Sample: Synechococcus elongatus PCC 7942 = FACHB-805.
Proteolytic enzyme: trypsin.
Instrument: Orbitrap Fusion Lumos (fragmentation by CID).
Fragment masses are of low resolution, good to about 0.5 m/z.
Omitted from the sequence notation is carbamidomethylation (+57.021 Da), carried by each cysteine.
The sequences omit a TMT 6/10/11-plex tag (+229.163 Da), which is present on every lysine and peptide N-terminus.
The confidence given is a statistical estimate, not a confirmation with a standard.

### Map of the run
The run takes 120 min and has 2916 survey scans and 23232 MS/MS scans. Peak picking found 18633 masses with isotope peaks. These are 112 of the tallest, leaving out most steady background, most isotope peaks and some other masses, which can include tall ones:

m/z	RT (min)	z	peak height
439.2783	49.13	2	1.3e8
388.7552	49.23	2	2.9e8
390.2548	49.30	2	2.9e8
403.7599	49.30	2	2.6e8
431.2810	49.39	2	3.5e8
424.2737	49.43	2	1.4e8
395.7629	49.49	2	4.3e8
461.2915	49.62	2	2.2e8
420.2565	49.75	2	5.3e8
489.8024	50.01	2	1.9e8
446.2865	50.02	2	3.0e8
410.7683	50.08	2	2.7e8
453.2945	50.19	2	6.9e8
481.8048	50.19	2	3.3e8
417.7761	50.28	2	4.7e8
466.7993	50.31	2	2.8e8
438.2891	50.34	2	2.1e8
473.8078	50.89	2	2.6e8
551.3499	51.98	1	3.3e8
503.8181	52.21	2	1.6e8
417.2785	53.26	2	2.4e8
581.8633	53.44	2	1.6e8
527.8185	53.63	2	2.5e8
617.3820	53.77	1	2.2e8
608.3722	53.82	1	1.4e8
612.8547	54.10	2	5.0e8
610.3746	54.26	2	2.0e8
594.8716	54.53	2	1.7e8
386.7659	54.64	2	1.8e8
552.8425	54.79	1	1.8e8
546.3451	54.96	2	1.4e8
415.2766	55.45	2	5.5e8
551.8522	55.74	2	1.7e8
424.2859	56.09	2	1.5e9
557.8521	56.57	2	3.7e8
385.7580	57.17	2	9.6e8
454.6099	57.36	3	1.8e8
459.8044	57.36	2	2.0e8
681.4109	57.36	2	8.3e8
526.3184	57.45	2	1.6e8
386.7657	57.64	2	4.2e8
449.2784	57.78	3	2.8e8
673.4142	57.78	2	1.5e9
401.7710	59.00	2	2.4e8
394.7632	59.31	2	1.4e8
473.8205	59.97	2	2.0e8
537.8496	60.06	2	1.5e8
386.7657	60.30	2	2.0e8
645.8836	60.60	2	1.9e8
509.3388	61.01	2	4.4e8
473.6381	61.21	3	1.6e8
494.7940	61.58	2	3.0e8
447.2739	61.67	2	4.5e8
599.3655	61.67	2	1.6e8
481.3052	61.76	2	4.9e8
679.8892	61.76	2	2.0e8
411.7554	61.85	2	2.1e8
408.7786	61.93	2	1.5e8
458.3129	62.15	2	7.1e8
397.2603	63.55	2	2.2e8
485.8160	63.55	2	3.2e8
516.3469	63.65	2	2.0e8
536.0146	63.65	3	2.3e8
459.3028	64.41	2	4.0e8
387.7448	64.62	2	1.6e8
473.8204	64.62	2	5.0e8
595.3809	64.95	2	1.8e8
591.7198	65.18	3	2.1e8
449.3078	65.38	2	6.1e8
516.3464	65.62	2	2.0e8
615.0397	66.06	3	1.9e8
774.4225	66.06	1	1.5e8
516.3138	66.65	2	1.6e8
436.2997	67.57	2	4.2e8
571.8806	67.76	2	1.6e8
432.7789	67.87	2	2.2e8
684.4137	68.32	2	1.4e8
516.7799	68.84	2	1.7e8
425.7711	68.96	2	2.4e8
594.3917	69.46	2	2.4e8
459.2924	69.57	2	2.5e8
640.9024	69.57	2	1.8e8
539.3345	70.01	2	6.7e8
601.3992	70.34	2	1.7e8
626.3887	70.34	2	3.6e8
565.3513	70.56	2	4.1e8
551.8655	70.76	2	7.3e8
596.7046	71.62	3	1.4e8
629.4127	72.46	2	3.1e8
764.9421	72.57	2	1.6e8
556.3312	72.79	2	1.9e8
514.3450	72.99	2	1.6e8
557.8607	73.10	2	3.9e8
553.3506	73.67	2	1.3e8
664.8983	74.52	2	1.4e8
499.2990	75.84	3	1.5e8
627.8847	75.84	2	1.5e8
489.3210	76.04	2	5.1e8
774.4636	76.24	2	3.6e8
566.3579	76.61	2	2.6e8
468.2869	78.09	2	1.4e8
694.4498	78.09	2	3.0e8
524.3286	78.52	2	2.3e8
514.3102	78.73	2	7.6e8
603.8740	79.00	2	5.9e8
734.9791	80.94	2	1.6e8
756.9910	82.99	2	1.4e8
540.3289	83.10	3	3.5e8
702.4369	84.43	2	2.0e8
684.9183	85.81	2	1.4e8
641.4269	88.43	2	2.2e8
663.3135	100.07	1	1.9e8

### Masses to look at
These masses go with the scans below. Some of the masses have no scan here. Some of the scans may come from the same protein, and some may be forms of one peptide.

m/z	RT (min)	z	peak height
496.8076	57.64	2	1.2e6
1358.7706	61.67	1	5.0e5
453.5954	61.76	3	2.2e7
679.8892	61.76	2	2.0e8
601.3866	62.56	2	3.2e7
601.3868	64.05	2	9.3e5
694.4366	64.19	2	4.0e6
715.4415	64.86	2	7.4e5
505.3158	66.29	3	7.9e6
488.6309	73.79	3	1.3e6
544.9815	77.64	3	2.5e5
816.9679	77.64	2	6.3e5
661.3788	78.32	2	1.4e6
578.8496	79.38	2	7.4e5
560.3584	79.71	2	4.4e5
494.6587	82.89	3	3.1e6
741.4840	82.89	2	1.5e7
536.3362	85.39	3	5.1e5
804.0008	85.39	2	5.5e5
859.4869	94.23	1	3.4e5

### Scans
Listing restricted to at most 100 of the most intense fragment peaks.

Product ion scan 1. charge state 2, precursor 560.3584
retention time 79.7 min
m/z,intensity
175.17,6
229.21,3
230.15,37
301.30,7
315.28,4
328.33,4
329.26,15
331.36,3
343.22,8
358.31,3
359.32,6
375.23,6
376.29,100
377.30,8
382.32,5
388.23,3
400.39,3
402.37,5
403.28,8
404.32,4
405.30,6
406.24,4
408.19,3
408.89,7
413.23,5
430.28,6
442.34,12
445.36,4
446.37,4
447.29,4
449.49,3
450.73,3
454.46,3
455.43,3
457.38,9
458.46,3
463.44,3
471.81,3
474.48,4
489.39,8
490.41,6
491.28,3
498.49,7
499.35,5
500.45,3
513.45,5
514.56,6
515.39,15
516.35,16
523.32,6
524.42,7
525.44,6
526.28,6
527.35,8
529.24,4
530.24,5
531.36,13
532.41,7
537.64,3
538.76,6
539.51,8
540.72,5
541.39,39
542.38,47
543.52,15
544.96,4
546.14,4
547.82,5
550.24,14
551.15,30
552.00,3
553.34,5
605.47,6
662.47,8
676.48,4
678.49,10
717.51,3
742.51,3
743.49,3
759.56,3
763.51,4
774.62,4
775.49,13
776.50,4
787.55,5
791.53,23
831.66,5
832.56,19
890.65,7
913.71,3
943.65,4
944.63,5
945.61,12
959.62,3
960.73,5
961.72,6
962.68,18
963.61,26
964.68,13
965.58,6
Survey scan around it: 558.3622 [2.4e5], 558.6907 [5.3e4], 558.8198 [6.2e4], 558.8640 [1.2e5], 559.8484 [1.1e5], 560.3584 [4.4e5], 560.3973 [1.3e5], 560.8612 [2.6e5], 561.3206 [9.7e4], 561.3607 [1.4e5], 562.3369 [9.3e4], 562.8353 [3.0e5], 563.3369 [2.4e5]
Peptide: VLYGLGIR, 0.99
Source protein: DNA ligase (ligA, Q31RL0)
Labelled peaks: 175.17 y1 | 230.15 y4++ | 301.30 a1 | 329.26 b1 | 442.34 b2 | 515.39 y5 | 605.47 b3 | 662.47 b4 | 678.49 y6 | 775.49 b5 | 776.50 b5 isotope | 791.53 y7 | 832.56 b6 | 945.61 b7

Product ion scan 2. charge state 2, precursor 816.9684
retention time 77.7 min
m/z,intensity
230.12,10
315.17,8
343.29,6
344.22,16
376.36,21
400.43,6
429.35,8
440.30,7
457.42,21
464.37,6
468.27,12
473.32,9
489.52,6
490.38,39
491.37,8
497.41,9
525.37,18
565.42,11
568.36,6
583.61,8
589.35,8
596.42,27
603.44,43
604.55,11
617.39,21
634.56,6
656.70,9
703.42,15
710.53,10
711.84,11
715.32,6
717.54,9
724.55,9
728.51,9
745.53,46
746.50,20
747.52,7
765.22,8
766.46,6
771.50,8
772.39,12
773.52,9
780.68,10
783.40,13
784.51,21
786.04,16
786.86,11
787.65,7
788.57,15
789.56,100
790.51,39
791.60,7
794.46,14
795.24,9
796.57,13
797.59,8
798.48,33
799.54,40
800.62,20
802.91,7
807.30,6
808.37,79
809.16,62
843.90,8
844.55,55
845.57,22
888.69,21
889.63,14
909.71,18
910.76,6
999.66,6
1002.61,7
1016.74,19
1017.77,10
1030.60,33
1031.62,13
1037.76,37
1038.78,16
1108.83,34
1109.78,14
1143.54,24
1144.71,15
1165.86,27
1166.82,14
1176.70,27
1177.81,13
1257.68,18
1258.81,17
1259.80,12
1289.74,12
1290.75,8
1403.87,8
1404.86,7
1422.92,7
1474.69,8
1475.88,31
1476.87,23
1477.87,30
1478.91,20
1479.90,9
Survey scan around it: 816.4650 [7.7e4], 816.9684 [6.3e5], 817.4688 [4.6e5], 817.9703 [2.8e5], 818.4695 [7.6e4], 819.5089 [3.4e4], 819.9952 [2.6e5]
Peptide: NLCQVWLNK, 0.99
Source protein: beta-fructofuranosidase (Synpcc7942_0397, Q31R90)
Labelled peaks: 344.22 b1 | 376.36 y1 | 429.35 a2 | 440.30 b2-NH3 | 457.42 b2 | 473.32 y2-NH3 | 490.38 y2 | 491.37 y2 isotope | 589.35 a3 | 603.44 y3 | 604.55 y3 isotope | 617.39 b3 | 728.51 b4-NH3 | 745.53 b4 | 746.50 b4 isotope | 789.56 y4 | 790.51 y4 isotope | 808.37 precursor-H2O++ | 844.55 b5 | 845.57 b5 isotope | 888.69 y5 | 889.63 y5 isotope | 999.66 y6-NH3 | 1002.61 a6 | 1016.74 y6 | 1017.77 y6 isotope | 1030.60 b6 | 1031.62 b6 isotope | 1143.54 b7 | 1144.71 b7 isotope | 1176.70 y7 | 1177.81 y7 isotope | 1257.68 b8 | 1258.81 b8 isotope | 1289.74 y8 | 1290.75 y8 isotope

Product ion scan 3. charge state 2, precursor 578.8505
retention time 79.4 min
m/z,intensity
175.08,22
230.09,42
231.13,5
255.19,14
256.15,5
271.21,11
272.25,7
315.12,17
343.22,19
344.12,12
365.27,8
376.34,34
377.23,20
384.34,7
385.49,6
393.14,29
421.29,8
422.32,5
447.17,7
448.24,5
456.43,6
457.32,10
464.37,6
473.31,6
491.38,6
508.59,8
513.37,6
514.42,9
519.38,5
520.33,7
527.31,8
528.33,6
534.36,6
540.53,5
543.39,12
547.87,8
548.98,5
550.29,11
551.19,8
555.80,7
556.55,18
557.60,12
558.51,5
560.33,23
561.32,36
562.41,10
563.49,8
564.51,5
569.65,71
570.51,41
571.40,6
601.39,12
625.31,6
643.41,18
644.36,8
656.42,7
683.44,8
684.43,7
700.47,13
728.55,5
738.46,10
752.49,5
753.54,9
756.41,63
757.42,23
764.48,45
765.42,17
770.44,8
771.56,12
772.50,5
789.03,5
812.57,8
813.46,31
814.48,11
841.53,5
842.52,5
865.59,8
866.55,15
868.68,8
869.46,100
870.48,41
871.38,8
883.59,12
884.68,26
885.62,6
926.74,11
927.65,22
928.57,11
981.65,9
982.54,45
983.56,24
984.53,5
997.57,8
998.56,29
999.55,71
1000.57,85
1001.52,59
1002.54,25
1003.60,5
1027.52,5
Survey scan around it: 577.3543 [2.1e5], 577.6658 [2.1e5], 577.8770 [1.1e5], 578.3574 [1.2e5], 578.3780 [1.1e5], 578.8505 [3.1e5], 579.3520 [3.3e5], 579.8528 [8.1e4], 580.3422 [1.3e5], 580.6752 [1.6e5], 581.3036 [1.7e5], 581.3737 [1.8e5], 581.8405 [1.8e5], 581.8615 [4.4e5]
Peptide: YYSLLLR, 0.99
Source protein: DUF8166 domain-containing protein (Synpcc7942_0602, Q31QN5)
Labelled peaks: 175.08 y1 | 365.27 a1 | 393.14 b1 | 514.42 y4 | 569.65 precursor-H2O++ | 601.39 y5 | 625.31 b3-H2O | 643.41 b3 | 644.36 b3 isotope | 738.46 b4-H2O | 756.41 b4 | 757.42 b4 isotope | 764.48 y6 | 765.42 y6 isotope | 869.46 b5 | 870.48 b5 isotope | 982.54 b6 | 983.56 b6 isotope

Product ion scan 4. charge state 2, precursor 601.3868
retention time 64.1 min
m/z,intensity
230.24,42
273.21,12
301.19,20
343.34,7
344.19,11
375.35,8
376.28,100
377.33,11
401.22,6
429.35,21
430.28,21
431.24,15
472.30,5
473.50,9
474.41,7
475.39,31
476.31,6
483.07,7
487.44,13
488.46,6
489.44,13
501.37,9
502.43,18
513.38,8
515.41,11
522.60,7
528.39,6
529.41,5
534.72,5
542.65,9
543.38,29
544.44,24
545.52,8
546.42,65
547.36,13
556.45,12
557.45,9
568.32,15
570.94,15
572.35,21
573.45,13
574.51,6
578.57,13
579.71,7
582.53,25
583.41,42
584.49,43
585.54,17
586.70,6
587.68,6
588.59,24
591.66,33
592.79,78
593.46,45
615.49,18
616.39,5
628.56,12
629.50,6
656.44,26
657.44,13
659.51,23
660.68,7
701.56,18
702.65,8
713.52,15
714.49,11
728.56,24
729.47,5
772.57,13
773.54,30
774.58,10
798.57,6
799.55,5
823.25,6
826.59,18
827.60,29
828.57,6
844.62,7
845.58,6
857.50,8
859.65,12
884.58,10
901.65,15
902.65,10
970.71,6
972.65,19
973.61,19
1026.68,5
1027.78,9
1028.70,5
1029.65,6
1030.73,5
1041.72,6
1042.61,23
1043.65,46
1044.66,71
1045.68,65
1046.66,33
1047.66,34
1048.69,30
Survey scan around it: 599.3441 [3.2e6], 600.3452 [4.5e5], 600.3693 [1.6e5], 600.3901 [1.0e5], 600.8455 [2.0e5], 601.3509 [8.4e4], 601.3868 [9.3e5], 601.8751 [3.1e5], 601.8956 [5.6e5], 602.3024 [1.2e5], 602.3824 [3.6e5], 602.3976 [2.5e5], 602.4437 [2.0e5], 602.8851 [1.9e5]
Peptide: AQNLGLK, 0.99
Source protein: Bicarbonate-binding protein CmpA (cmpA, P39660)
Labelled peaks: 273.21 a1 | 301.19 b1 | 376.28 y1 | 377.33 y1 isotope | 401.22 a2 | 429.35 b2 | 472.30 y2-NH3 | 489.44 y2 | 515.41 a3 | 528.39 y3-H2O | 543.38 b3 | 546.42 y3 | 547.36 y3 isotope | 592.79 precursor-H2O++ | 656.44 b4 | 657.44 b4 isotope | 659.51 y4 | 660.68 y4 isotope | 713.52 b5 | 773.54 y5 | 774.58 y5 isotope | 798.57 a6 | 826.59 b6 | 884.58 y6-NH3 | 901.65 y6 | 902.65 y6 isotope

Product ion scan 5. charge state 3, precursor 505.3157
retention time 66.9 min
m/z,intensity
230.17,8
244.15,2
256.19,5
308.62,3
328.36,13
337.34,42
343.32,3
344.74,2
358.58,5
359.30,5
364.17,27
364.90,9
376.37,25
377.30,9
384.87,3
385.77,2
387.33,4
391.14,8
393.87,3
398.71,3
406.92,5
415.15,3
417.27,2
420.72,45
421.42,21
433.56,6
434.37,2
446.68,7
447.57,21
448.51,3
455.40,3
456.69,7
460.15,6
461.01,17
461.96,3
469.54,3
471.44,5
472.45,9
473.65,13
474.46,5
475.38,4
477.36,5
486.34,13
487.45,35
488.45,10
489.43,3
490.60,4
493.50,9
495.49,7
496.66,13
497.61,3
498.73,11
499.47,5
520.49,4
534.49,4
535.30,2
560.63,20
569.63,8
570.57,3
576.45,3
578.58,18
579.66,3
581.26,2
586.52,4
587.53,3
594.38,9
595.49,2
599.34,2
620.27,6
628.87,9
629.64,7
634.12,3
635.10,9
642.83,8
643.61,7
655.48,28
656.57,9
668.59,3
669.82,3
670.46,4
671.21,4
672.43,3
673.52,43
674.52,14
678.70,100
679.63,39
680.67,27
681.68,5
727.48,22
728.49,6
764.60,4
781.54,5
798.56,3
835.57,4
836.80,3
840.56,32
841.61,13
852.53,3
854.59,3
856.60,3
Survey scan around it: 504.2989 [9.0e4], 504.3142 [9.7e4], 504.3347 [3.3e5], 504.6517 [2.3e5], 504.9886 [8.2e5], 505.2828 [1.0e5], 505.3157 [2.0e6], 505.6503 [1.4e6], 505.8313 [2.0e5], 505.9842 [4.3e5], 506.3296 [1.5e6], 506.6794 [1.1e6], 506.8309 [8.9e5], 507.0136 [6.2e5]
Peptide: EKGFFAK, 0.90
Source protein: Bicarbonate-binding protein CmpA (cmpA, P39660)
Labelled peaks: 376.37 y1 | 377.30 y1 isotope | 461.01 b4++ | 578.58 y6++ | 594.38 y3 | 595.49 y3 isotope | 798.56 y5

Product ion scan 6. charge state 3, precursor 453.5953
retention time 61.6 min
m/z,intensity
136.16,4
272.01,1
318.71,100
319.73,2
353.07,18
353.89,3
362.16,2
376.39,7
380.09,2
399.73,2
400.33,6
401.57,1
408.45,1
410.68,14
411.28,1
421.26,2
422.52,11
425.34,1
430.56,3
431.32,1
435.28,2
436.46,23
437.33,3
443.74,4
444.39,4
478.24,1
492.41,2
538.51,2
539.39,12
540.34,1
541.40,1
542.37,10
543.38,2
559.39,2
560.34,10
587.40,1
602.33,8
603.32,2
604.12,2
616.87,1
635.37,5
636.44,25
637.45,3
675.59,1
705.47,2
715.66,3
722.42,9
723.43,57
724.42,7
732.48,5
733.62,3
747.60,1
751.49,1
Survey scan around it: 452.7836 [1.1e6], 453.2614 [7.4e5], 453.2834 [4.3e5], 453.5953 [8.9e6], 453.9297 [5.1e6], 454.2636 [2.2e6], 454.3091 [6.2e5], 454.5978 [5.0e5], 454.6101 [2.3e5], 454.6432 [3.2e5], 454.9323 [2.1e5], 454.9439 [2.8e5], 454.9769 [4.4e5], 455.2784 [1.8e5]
Peptide: GSVSYPYK, 0.99
Source protein: Bicarbonate-binding protein CmpA (cmpA, P39660)
Labelled peaks: 136.16 imm. Y | 318.71 y3++ | 376.39 y1 | 400.33 y4++ | 410.68 b6++ | 443.74 y5++ | 492.41 b7++ | 539.39 y2 | 540.34 y2 isotope | 542.37 b4-H2O | 543.38 b4-H2O isotope | 560.34 b4 | 636.44 y3 | 637.45 y3 isotope | 723.43 b5 | 724.42 b5 isotope

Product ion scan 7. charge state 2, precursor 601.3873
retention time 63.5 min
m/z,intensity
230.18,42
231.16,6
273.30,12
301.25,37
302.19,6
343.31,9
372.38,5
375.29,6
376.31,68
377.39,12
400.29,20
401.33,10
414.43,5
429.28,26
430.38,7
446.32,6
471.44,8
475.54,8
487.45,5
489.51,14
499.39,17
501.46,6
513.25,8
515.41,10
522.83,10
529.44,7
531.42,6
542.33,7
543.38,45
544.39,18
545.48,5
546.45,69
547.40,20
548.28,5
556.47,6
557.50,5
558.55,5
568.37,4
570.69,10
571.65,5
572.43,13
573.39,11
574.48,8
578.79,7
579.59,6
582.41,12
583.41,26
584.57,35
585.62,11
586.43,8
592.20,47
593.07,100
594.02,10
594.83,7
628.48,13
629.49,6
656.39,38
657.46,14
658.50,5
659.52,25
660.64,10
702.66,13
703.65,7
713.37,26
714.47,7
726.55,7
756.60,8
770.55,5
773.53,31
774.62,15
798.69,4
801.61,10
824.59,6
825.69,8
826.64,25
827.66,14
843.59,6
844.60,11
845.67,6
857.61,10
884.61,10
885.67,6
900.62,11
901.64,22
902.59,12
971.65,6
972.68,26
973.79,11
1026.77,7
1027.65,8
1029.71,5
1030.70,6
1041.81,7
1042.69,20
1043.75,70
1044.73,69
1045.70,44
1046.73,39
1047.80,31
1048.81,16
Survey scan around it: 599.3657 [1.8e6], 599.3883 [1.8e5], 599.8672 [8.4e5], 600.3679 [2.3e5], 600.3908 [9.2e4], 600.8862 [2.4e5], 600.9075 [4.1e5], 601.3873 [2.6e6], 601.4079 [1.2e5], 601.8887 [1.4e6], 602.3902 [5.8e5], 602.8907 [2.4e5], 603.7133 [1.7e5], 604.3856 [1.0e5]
Same precursor as scan 4. The peaks in common include that scan's b5, b6, y1, y2, y3, y4, y5 and y6.
Peptide: AQNLGLK, 0.99
Source protein: Bicarbonate-binding protein CmpA (cmpA, P39660)
Labelled peaks: 273.30 a1 | 301.25 b1 | 376.31 y1 | 377.39 y1 isotope | 429.28 b2 | 430.38 b2 isotope | 471.44 y2-H2O | 489.51 y2 | 515.41 a3 | 529.44 y3-NH3 | 543.38 b3 | 544.39 b3 isotope | 546.45 y3 | 547.40 y3 isotope | 592.20 precursor-H2O++ | 628.48 a4 | 656.39 b4 | 657.46 b4 isotope | 659.52 y4 | 660.64 y4 isotope | 713.37 b5 | 714.47 b5 isotope | 773.53 y5 | 774.62 y5 isotope | 826.64 b6 | 827.66 b6 isotope | 884.61 y6-NH3 | 885.67 y6-NH3 isotope | 901.64 y6 | 902.59 y6 isotope

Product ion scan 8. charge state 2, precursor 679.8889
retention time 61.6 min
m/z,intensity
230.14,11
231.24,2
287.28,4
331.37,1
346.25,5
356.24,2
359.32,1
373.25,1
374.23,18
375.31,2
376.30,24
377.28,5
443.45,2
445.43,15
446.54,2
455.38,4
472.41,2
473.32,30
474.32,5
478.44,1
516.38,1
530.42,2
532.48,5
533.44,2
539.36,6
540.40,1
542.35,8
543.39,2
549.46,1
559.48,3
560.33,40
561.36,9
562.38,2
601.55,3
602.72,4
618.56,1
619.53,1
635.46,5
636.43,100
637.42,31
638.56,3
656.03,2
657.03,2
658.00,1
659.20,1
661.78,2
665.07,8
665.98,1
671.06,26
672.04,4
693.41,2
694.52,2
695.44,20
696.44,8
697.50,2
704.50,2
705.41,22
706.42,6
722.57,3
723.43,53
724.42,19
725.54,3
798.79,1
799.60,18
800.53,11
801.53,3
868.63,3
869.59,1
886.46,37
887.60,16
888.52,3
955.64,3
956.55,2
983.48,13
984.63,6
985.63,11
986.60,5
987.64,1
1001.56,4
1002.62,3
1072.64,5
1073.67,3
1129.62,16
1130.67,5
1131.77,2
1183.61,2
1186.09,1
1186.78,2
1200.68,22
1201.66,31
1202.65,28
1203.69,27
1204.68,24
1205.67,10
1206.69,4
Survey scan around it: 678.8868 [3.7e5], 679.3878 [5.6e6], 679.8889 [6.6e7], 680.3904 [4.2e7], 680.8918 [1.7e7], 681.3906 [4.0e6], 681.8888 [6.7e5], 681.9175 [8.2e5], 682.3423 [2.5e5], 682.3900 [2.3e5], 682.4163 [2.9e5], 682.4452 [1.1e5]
Same neutral mass as scan 6, at another charge and at about the same time. Recurring here: that scan's b4, b5, y1, y2 and y3.
Peptide: GSVSYPYK, 0.99
Source protein: Bicarbonate-binding protein CmpA (cmpA, P39660)
Labelled peaks: 287.28 b1 | 346.25 a2 | 374.23 b2 | 375.31 b2 isotope | 376.30 y1 | 377.28 y1 isotope | 445.43 a3 | 455.38 b3-H2O | 473.32 b3 | 474.32 b3 isotope | 539.36 y2 | 540.40 y2 isotope | 542.35 b4-H2O | 543.39 b4-H2O isotope | 560.33 b4 | 561.36 b4 isotope | 636.43 y3 | 637.42 y3 isotope | 671.06 precursor-H2O++ | 695.44 a5 | 705.41 b5-H2O | 706.42 b5-H2O isotope | 723.43 b5 | 724.42 b5 isotope | 799.60 y4 | 800.53 y4 isotope | 886.46 y5 | 887.60 y5 isotope | 983.48 b7 | 984.63 b7 isotope | 985.63 y6 | 986.60 y6 isotope | 1072.64 y7 | 1073.67 y7 isotope

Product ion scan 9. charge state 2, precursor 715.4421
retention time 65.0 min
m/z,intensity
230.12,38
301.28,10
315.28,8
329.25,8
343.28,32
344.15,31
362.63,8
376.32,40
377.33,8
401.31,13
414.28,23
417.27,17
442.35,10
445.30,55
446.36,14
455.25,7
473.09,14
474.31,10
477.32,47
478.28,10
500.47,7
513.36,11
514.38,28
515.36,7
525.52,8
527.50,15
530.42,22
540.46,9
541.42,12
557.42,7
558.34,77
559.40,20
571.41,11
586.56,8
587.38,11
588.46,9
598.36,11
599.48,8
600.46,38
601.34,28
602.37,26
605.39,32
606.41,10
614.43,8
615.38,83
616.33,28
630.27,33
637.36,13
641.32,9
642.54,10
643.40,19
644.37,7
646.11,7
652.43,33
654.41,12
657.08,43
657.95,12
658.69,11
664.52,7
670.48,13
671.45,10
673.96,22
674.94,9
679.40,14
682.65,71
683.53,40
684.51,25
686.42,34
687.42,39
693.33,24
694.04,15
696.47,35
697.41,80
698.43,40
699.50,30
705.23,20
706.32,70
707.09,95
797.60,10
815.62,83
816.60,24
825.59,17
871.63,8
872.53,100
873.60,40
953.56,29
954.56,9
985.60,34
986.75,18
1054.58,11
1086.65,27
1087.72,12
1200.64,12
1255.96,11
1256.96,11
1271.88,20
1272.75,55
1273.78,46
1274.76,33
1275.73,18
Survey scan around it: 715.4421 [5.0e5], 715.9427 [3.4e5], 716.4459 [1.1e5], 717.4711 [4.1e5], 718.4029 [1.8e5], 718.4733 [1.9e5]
Peptide: NTLGPLQTK, 0.99
Source protein: DUF8166 domain-containing protein (Synpcc7942_0602, Q31QN5)
Labelled peaks: 376.32 y1 | 377.33 y1 isotope | 417.27 a2 | 445.30 b2 | 446.36 b2 isotope | 477.32 y2 | 478.28 y2 isotope | 530.42 a3 | 541.42 b3-NH3 | 558.34 b3 | 559.40 b3 isotope | 587.38 y3-H2O or a4 | 598.36 b4-NH3 | 605.39 y3 | 606.41 y3 isotope | 615.38 b4 | 616.33 b4 isotope | 706.32 precursor-H2O++ | 815.62 y5 | 816.60 y5 isotope | 825.59 b6 | 872.53 y6 | 873.60 y6 isotope | 953.56 b7 | 954.56 b7 isotope | 985.60 y7 | 986.75 y7 isotope | 1054.58 b8 | 1086.65 y8 | 1087.72 y8 isotope

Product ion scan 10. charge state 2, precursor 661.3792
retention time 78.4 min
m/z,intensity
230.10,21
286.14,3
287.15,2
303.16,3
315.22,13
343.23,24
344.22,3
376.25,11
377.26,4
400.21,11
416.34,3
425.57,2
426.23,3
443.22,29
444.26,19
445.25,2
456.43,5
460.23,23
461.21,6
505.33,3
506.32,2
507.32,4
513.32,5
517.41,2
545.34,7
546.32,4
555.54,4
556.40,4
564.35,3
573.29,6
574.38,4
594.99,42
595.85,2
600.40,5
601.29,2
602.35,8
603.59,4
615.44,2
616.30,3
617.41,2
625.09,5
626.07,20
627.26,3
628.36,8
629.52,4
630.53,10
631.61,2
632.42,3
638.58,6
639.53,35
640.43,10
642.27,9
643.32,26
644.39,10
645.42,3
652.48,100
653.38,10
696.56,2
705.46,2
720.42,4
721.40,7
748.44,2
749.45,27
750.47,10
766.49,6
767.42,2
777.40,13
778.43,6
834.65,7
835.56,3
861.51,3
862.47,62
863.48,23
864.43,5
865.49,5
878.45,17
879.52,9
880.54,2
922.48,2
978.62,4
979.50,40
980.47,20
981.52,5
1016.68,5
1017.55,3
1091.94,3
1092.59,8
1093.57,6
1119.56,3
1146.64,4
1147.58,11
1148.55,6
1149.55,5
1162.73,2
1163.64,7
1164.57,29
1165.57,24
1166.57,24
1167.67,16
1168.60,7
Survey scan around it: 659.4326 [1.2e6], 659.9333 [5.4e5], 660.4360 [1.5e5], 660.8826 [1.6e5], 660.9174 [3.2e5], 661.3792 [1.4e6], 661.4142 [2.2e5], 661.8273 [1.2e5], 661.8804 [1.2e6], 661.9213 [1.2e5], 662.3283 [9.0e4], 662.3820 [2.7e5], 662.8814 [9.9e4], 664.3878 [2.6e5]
Peptide: LTTGFLPGMR, 0.99
Source protein: Geranylgeranyl reductase (Synpcc7942_0508, Q31QX9)
Labelled peaks: 315.22 a1 | 343.23 b1 | 416.34 a2 | 426.23 b2-H2O | 443.22 y4-NH3 | 444.26 b2 | 445.25 b2 isotope | 460.23 y4 | 461.21 y4 isotope | 517.41 a3 | 545.34 b3 | 573.29 y5 | 602.35 b4 | 652.48 precursor-H2O++ | 720.42 y6 | 721.40 a5 | 749.45 b5 | 750.47 b5 isotope | 777.40 y7 | 778.43 y7 isotope | 862.47 b6 | 863.48 b6 isotope | 878.45 y8 | 879.52 y8 isotope | 979.50 y9 | 980.47 y9 isotope | 1016.68 b8 | 1017.55 b8 isotope | 1147.58 b9 | 1148.55 b9 isotope

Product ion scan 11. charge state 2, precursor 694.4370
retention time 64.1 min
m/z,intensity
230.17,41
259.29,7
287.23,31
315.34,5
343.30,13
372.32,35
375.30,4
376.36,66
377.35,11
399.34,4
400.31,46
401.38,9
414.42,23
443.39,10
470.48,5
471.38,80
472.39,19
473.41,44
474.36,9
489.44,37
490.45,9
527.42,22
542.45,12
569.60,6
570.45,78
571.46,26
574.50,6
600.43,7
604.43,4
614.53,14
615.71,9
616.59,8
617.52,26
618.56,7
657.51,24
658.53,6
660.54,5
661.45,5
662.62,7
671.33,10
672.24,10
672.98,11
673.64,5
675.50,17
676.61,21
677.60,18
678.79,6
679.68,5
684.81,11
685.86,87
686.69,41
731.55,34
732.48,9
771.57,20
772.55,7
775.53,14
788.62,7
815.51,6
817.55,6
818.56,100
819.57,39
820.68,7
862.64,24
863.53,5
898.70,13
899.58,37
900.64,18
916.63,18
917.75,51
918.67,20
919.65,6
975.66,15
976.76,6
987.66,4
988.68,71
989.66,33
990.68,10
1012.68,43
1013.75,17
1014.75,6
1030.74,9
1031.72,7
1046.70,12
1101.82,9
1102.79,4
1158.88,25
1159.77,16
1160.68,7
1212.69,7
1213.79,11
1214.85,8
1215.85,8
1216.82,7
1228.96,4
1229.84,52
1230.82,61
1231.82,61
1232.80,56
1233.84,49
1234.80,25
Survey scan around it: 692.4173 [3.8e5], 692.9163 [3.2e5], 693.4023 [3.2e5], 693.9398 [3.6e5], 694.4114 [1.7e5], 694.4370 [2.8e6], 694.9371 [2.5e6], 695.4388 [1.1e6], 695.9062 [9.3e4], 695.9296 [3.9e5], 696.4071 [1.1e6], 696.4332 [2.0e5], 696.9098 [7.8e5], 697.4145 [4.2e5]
Peptide: GIAVSNQLK, 0.99
Source protein: Bicarbonate-binding protein CmpA (cmpA, P39660)
Labelled peaks: 259.29 a1 | 287.23 b1 | 372.32 a2 | 376.36 y1 | 377.35 y1 isotope | 400.31 b2 | 401.38 b2 isotope | 443.39 a3 | 471.38 b3 | 489.44 y2 | 490.45 y2 isotope | 542.45 a4 or y8-H2O++ | 570.45 b4 | 571.46 b4 isotope | 600.43 y3-NH3 | 617.52 y3 | 618.56 y3 isotope | 657.51 b5 | 658.53 b5 isotope | 685.86 precursor-H2O++ | 731.55 y4 | 732.48 y4 isotope | 771.57 b6 | 772.55 b6 isotope | 818.56 y5 | 819.57 y5 isotope | 899.58 b7 | 917.75 y6 | 918.67 y6 isotope | 988.68 y7 | 989.66 y7 isotope | 1012.68 b8 | 1013.75 b8 isotope | 1101.82 y8 | 1102.79 y8 isotope

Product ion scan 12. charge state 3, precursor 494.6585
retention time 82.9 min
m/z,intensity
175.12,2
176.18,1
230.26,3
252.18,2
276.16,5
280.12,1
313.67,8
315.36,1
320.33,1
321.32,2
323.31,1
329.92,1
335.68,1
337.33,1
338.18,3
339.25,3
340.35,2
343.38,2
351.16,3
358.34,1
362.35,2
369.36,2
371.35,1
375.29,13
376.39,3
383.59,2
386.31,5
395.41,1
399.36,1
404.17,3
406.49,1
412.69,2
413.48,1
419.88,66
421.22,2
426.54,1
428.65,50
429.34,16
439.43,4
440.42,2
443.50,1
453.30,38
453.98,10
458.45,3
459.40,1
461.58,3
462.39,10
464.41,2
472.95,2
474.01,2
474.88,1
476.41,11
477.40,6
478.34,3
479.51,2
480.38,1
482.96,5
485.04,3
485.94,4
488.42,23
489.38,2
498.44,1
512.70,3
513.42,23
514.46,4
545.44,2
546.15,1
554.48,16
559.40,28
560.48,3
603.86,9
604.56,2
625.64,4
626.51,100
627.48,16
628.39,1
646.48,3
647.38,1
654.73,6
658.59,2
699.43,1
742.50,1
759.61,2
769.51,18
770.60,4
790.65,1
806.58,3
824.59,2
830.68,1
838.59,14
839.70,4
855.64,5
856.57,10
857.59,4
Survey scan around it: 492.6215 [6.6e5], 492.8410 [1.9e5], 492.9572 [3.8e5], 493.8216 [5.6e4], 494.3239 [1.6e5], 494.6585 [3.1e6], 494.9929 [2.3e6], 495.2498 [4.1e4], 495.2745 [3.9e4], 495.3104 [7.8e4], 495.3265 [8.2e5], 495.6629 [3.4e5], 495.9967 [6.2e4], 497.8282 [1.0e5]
Peptide: ALVIPTVAIVTR, 0.99
Source protein: Secretion protein HlyD (Synpcc7942_0553, Q31QT4)
Labelled peaks: 276.16 y2 | 375.29 y3 | 376.39 y3 isotope | 386.31 a2 | 419.88 y8-H2O++ | 428.65 y8++ | 453.30 b7-H2O++ | 462.39 b7++ | 476.41 y9-H2O++ | 488.42 y4 | 489.38 y4 isotope | 513.42 b3 | 514.46 b3 isotope | 554.48 b9++ | 559.40 y5 | 560.48 y5 isotope | 603.86 b10++ | 626.51 b4 | 627.48 b4 isotope | 658.59 y6 | 806.58 b6-H2O | 838.59 y8-H2O | 839.70 y8-H2O isotope | 856.57 y8 | 857.59 y8 isotope

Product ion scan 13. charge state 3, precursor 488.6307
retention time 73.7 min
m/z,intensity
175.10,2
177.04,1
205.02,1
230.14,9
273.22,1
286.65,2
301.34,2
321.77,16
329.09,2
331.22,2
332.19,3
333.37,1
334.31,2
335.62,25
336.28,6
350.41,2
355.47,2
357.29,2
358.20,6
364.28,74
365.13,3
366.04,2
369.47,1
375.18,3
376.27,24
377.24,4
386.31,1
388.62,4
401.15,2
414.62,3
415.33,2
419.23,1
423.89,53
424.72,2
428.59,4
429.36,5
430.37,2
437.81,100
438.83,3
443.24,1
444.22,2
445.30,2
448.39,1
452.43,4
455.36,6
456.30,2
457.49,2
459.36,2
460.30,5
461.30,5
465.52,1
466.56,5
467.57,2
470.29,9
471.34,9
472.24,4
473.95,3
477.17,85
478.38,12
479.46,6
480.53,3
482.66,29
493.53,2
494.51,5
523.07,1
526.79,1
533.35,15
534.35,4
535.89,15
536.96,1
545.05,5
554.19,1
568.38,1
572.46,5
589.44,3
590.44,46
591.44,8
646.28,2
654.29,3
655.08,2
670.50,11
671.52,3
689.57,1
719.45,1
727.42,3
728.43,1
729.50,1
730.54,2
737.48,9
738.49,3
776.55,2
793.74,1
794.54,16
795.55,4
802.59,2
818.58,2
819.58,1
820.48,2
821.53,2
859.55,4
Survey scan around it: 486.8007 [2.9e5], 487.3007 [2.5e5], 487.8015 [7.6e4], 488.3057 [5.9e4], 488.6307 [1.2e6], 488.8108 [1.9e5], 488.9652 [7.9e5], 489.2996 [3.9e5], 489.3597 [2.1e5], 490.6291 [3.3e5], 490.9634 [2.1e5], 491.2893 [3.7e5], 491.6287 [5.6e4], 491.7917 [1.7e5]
Peptide: VFGHGFLTK, 0.99
Source protein: Methionine--tRNA ligase (metG, Q31P47)
Labelled peaks: 335.62 b4++ | 364.28 b5++ | 376.27 y1 | 377.24 y1 isotope | 437.81 b6++ | 460.30 y2-NH3 | 477.17 y2 | 482.66 precursor-H2O+++ | 494.51 b7++ | 533.35 b3 | 534.35 b3 isotope | 535.89 b8-H2O++ | 572.46 y3-H2O | 590.44 y3 | 591.44 y3 isotope | 670.50 b4 | 671.52 b4 isotope | 727.42 b5 | 728.43 b5 isotope | 737.48 y4 | 738.49 y4 isotope | 794.54 y5 | 795.55 y5 isotope

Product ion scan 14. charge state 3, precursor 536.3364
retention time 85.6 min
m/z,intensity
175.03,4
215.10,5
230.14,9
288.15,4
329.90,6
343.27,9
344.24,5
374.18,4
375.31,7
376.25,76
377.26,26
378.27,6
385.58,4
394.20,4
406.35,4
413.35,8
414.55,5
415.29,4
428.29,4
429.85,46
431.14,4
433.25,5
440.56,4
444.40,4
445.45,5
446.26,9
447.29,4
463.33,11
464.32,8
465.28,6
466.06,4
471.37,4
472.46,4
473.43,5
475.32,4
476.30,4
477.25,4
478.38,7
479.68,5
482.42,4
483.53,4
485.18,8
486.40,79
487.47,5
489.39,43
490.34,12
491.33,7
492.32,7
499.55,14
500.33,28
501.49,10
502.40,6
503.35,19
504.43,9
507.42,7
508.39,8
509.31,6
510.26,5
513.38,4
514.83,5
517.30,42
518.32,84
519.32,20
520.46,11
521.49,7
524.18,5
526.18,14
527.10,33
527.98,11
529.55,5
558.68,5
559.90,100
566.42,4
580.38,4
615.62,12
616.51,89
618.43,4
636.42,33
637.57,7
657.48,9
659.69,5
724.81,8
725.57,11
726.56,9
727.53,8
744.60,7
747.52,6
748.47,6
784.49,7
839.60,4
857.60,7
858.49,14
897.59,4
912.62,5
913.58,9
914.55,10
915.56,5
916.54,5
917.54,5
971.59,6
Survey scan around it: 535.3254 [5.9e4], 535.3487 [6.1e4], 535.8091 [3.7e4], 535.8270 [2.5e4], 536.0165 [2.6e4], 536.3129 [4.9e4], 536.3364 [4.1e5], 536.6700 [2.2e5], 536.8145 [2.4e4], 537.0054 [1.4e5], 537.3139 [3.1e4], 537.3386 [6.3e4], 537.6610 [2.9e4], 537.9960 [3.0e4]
Peptide: AGGSITAALFLK, 0.99
Source protein: Probable cytosol aminopeptidase (pepA, O06865)
Labelled peaks: 376.25 y1 | 377.26 y1 isotope | 415.29 b3 | 429.85 b8++ | 446.26 y6++ | 471.37 y2-H2O | 486.40 b9++ | 489.39 y2 | 490.34 y2 isotope | 559.90 b10++ | 616.51 b11++ | 618.43 y3-H2O | 636.42 y3 | 637.57 y3 isotope | 858.49 b8 | 971.59 b9

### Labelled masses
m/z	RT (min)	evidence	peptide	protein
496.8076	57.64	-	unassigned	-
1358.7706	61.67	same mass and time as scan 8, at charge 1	GSVSYPYK	cmpA
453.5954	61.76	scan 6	GSVSYPYK	cmpA
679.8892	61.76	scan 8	GSVSYPYK	cmpA
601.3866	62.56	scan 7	AQNLGLK	cmpA
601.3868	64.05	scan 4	AQNLGLK	cmpA
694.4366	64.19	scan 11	GIAVSNQLK	cmpA
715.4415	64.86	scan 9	NTLGPLQTK	DUF8166 domain-containing protein (Q31QN5)
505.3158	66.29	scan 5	EKGFFAK	cmpA
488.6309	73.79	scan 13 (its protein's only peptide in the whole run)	VFGHGFLTK	metG (rests on one peptide)
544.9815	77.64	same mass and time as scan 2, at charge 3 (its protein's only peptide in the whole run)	NLCQVWLNK	beta-fructofuranosidase (Q31R90) (rests on one peptide)
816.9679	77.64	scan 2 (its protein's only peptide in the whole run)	NLCQVWLNK	beta-fructofuranosidase (Q31R90) (rests on one peptide)
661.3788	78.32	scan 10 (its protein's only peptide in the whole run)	LTTGFLPGMR	Geranylgeranyl reductase (Q31QX9) (rests on one peptide)
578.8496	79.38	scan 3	YYSLLLR	DUF8166 domain-containing protein (Q31QN5)
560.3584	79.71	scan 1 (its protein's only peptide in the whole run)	VLYGLGIR	ligA (rests on one peptide)
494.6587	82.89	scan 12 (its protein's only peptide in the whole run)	ALVIPTVAIVTR	Secretion protein HlyD (Q31QT4) (rests on one peptide)
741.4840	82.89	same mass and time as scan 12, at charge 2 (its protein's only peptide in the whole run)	ALVIPTVAIVTR	Secretion protein HlyD (Q31QT4) (rests on one peptide)
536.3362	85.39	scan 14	AGGSITAALFLK	pepA
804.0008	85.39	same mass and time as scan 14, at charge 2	AGGSITAALFLK	pepA
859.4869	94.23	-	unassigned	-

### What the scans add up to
- Scans 3 and 9: 2 peptides of DUF8166 domain-containing protein (Synpcc7942_0602, Q31QN5). These scans cover residues 146-152 and 194-202 of its 202 residues.
- Scans 4, 5, 6, 7, 8 and 11: 4 peptides of Bicarbonate-binding protein CmpA (cmpA, P39660). These scans cover residues 77-83, 150-165 and 356-363 of its 450 residues.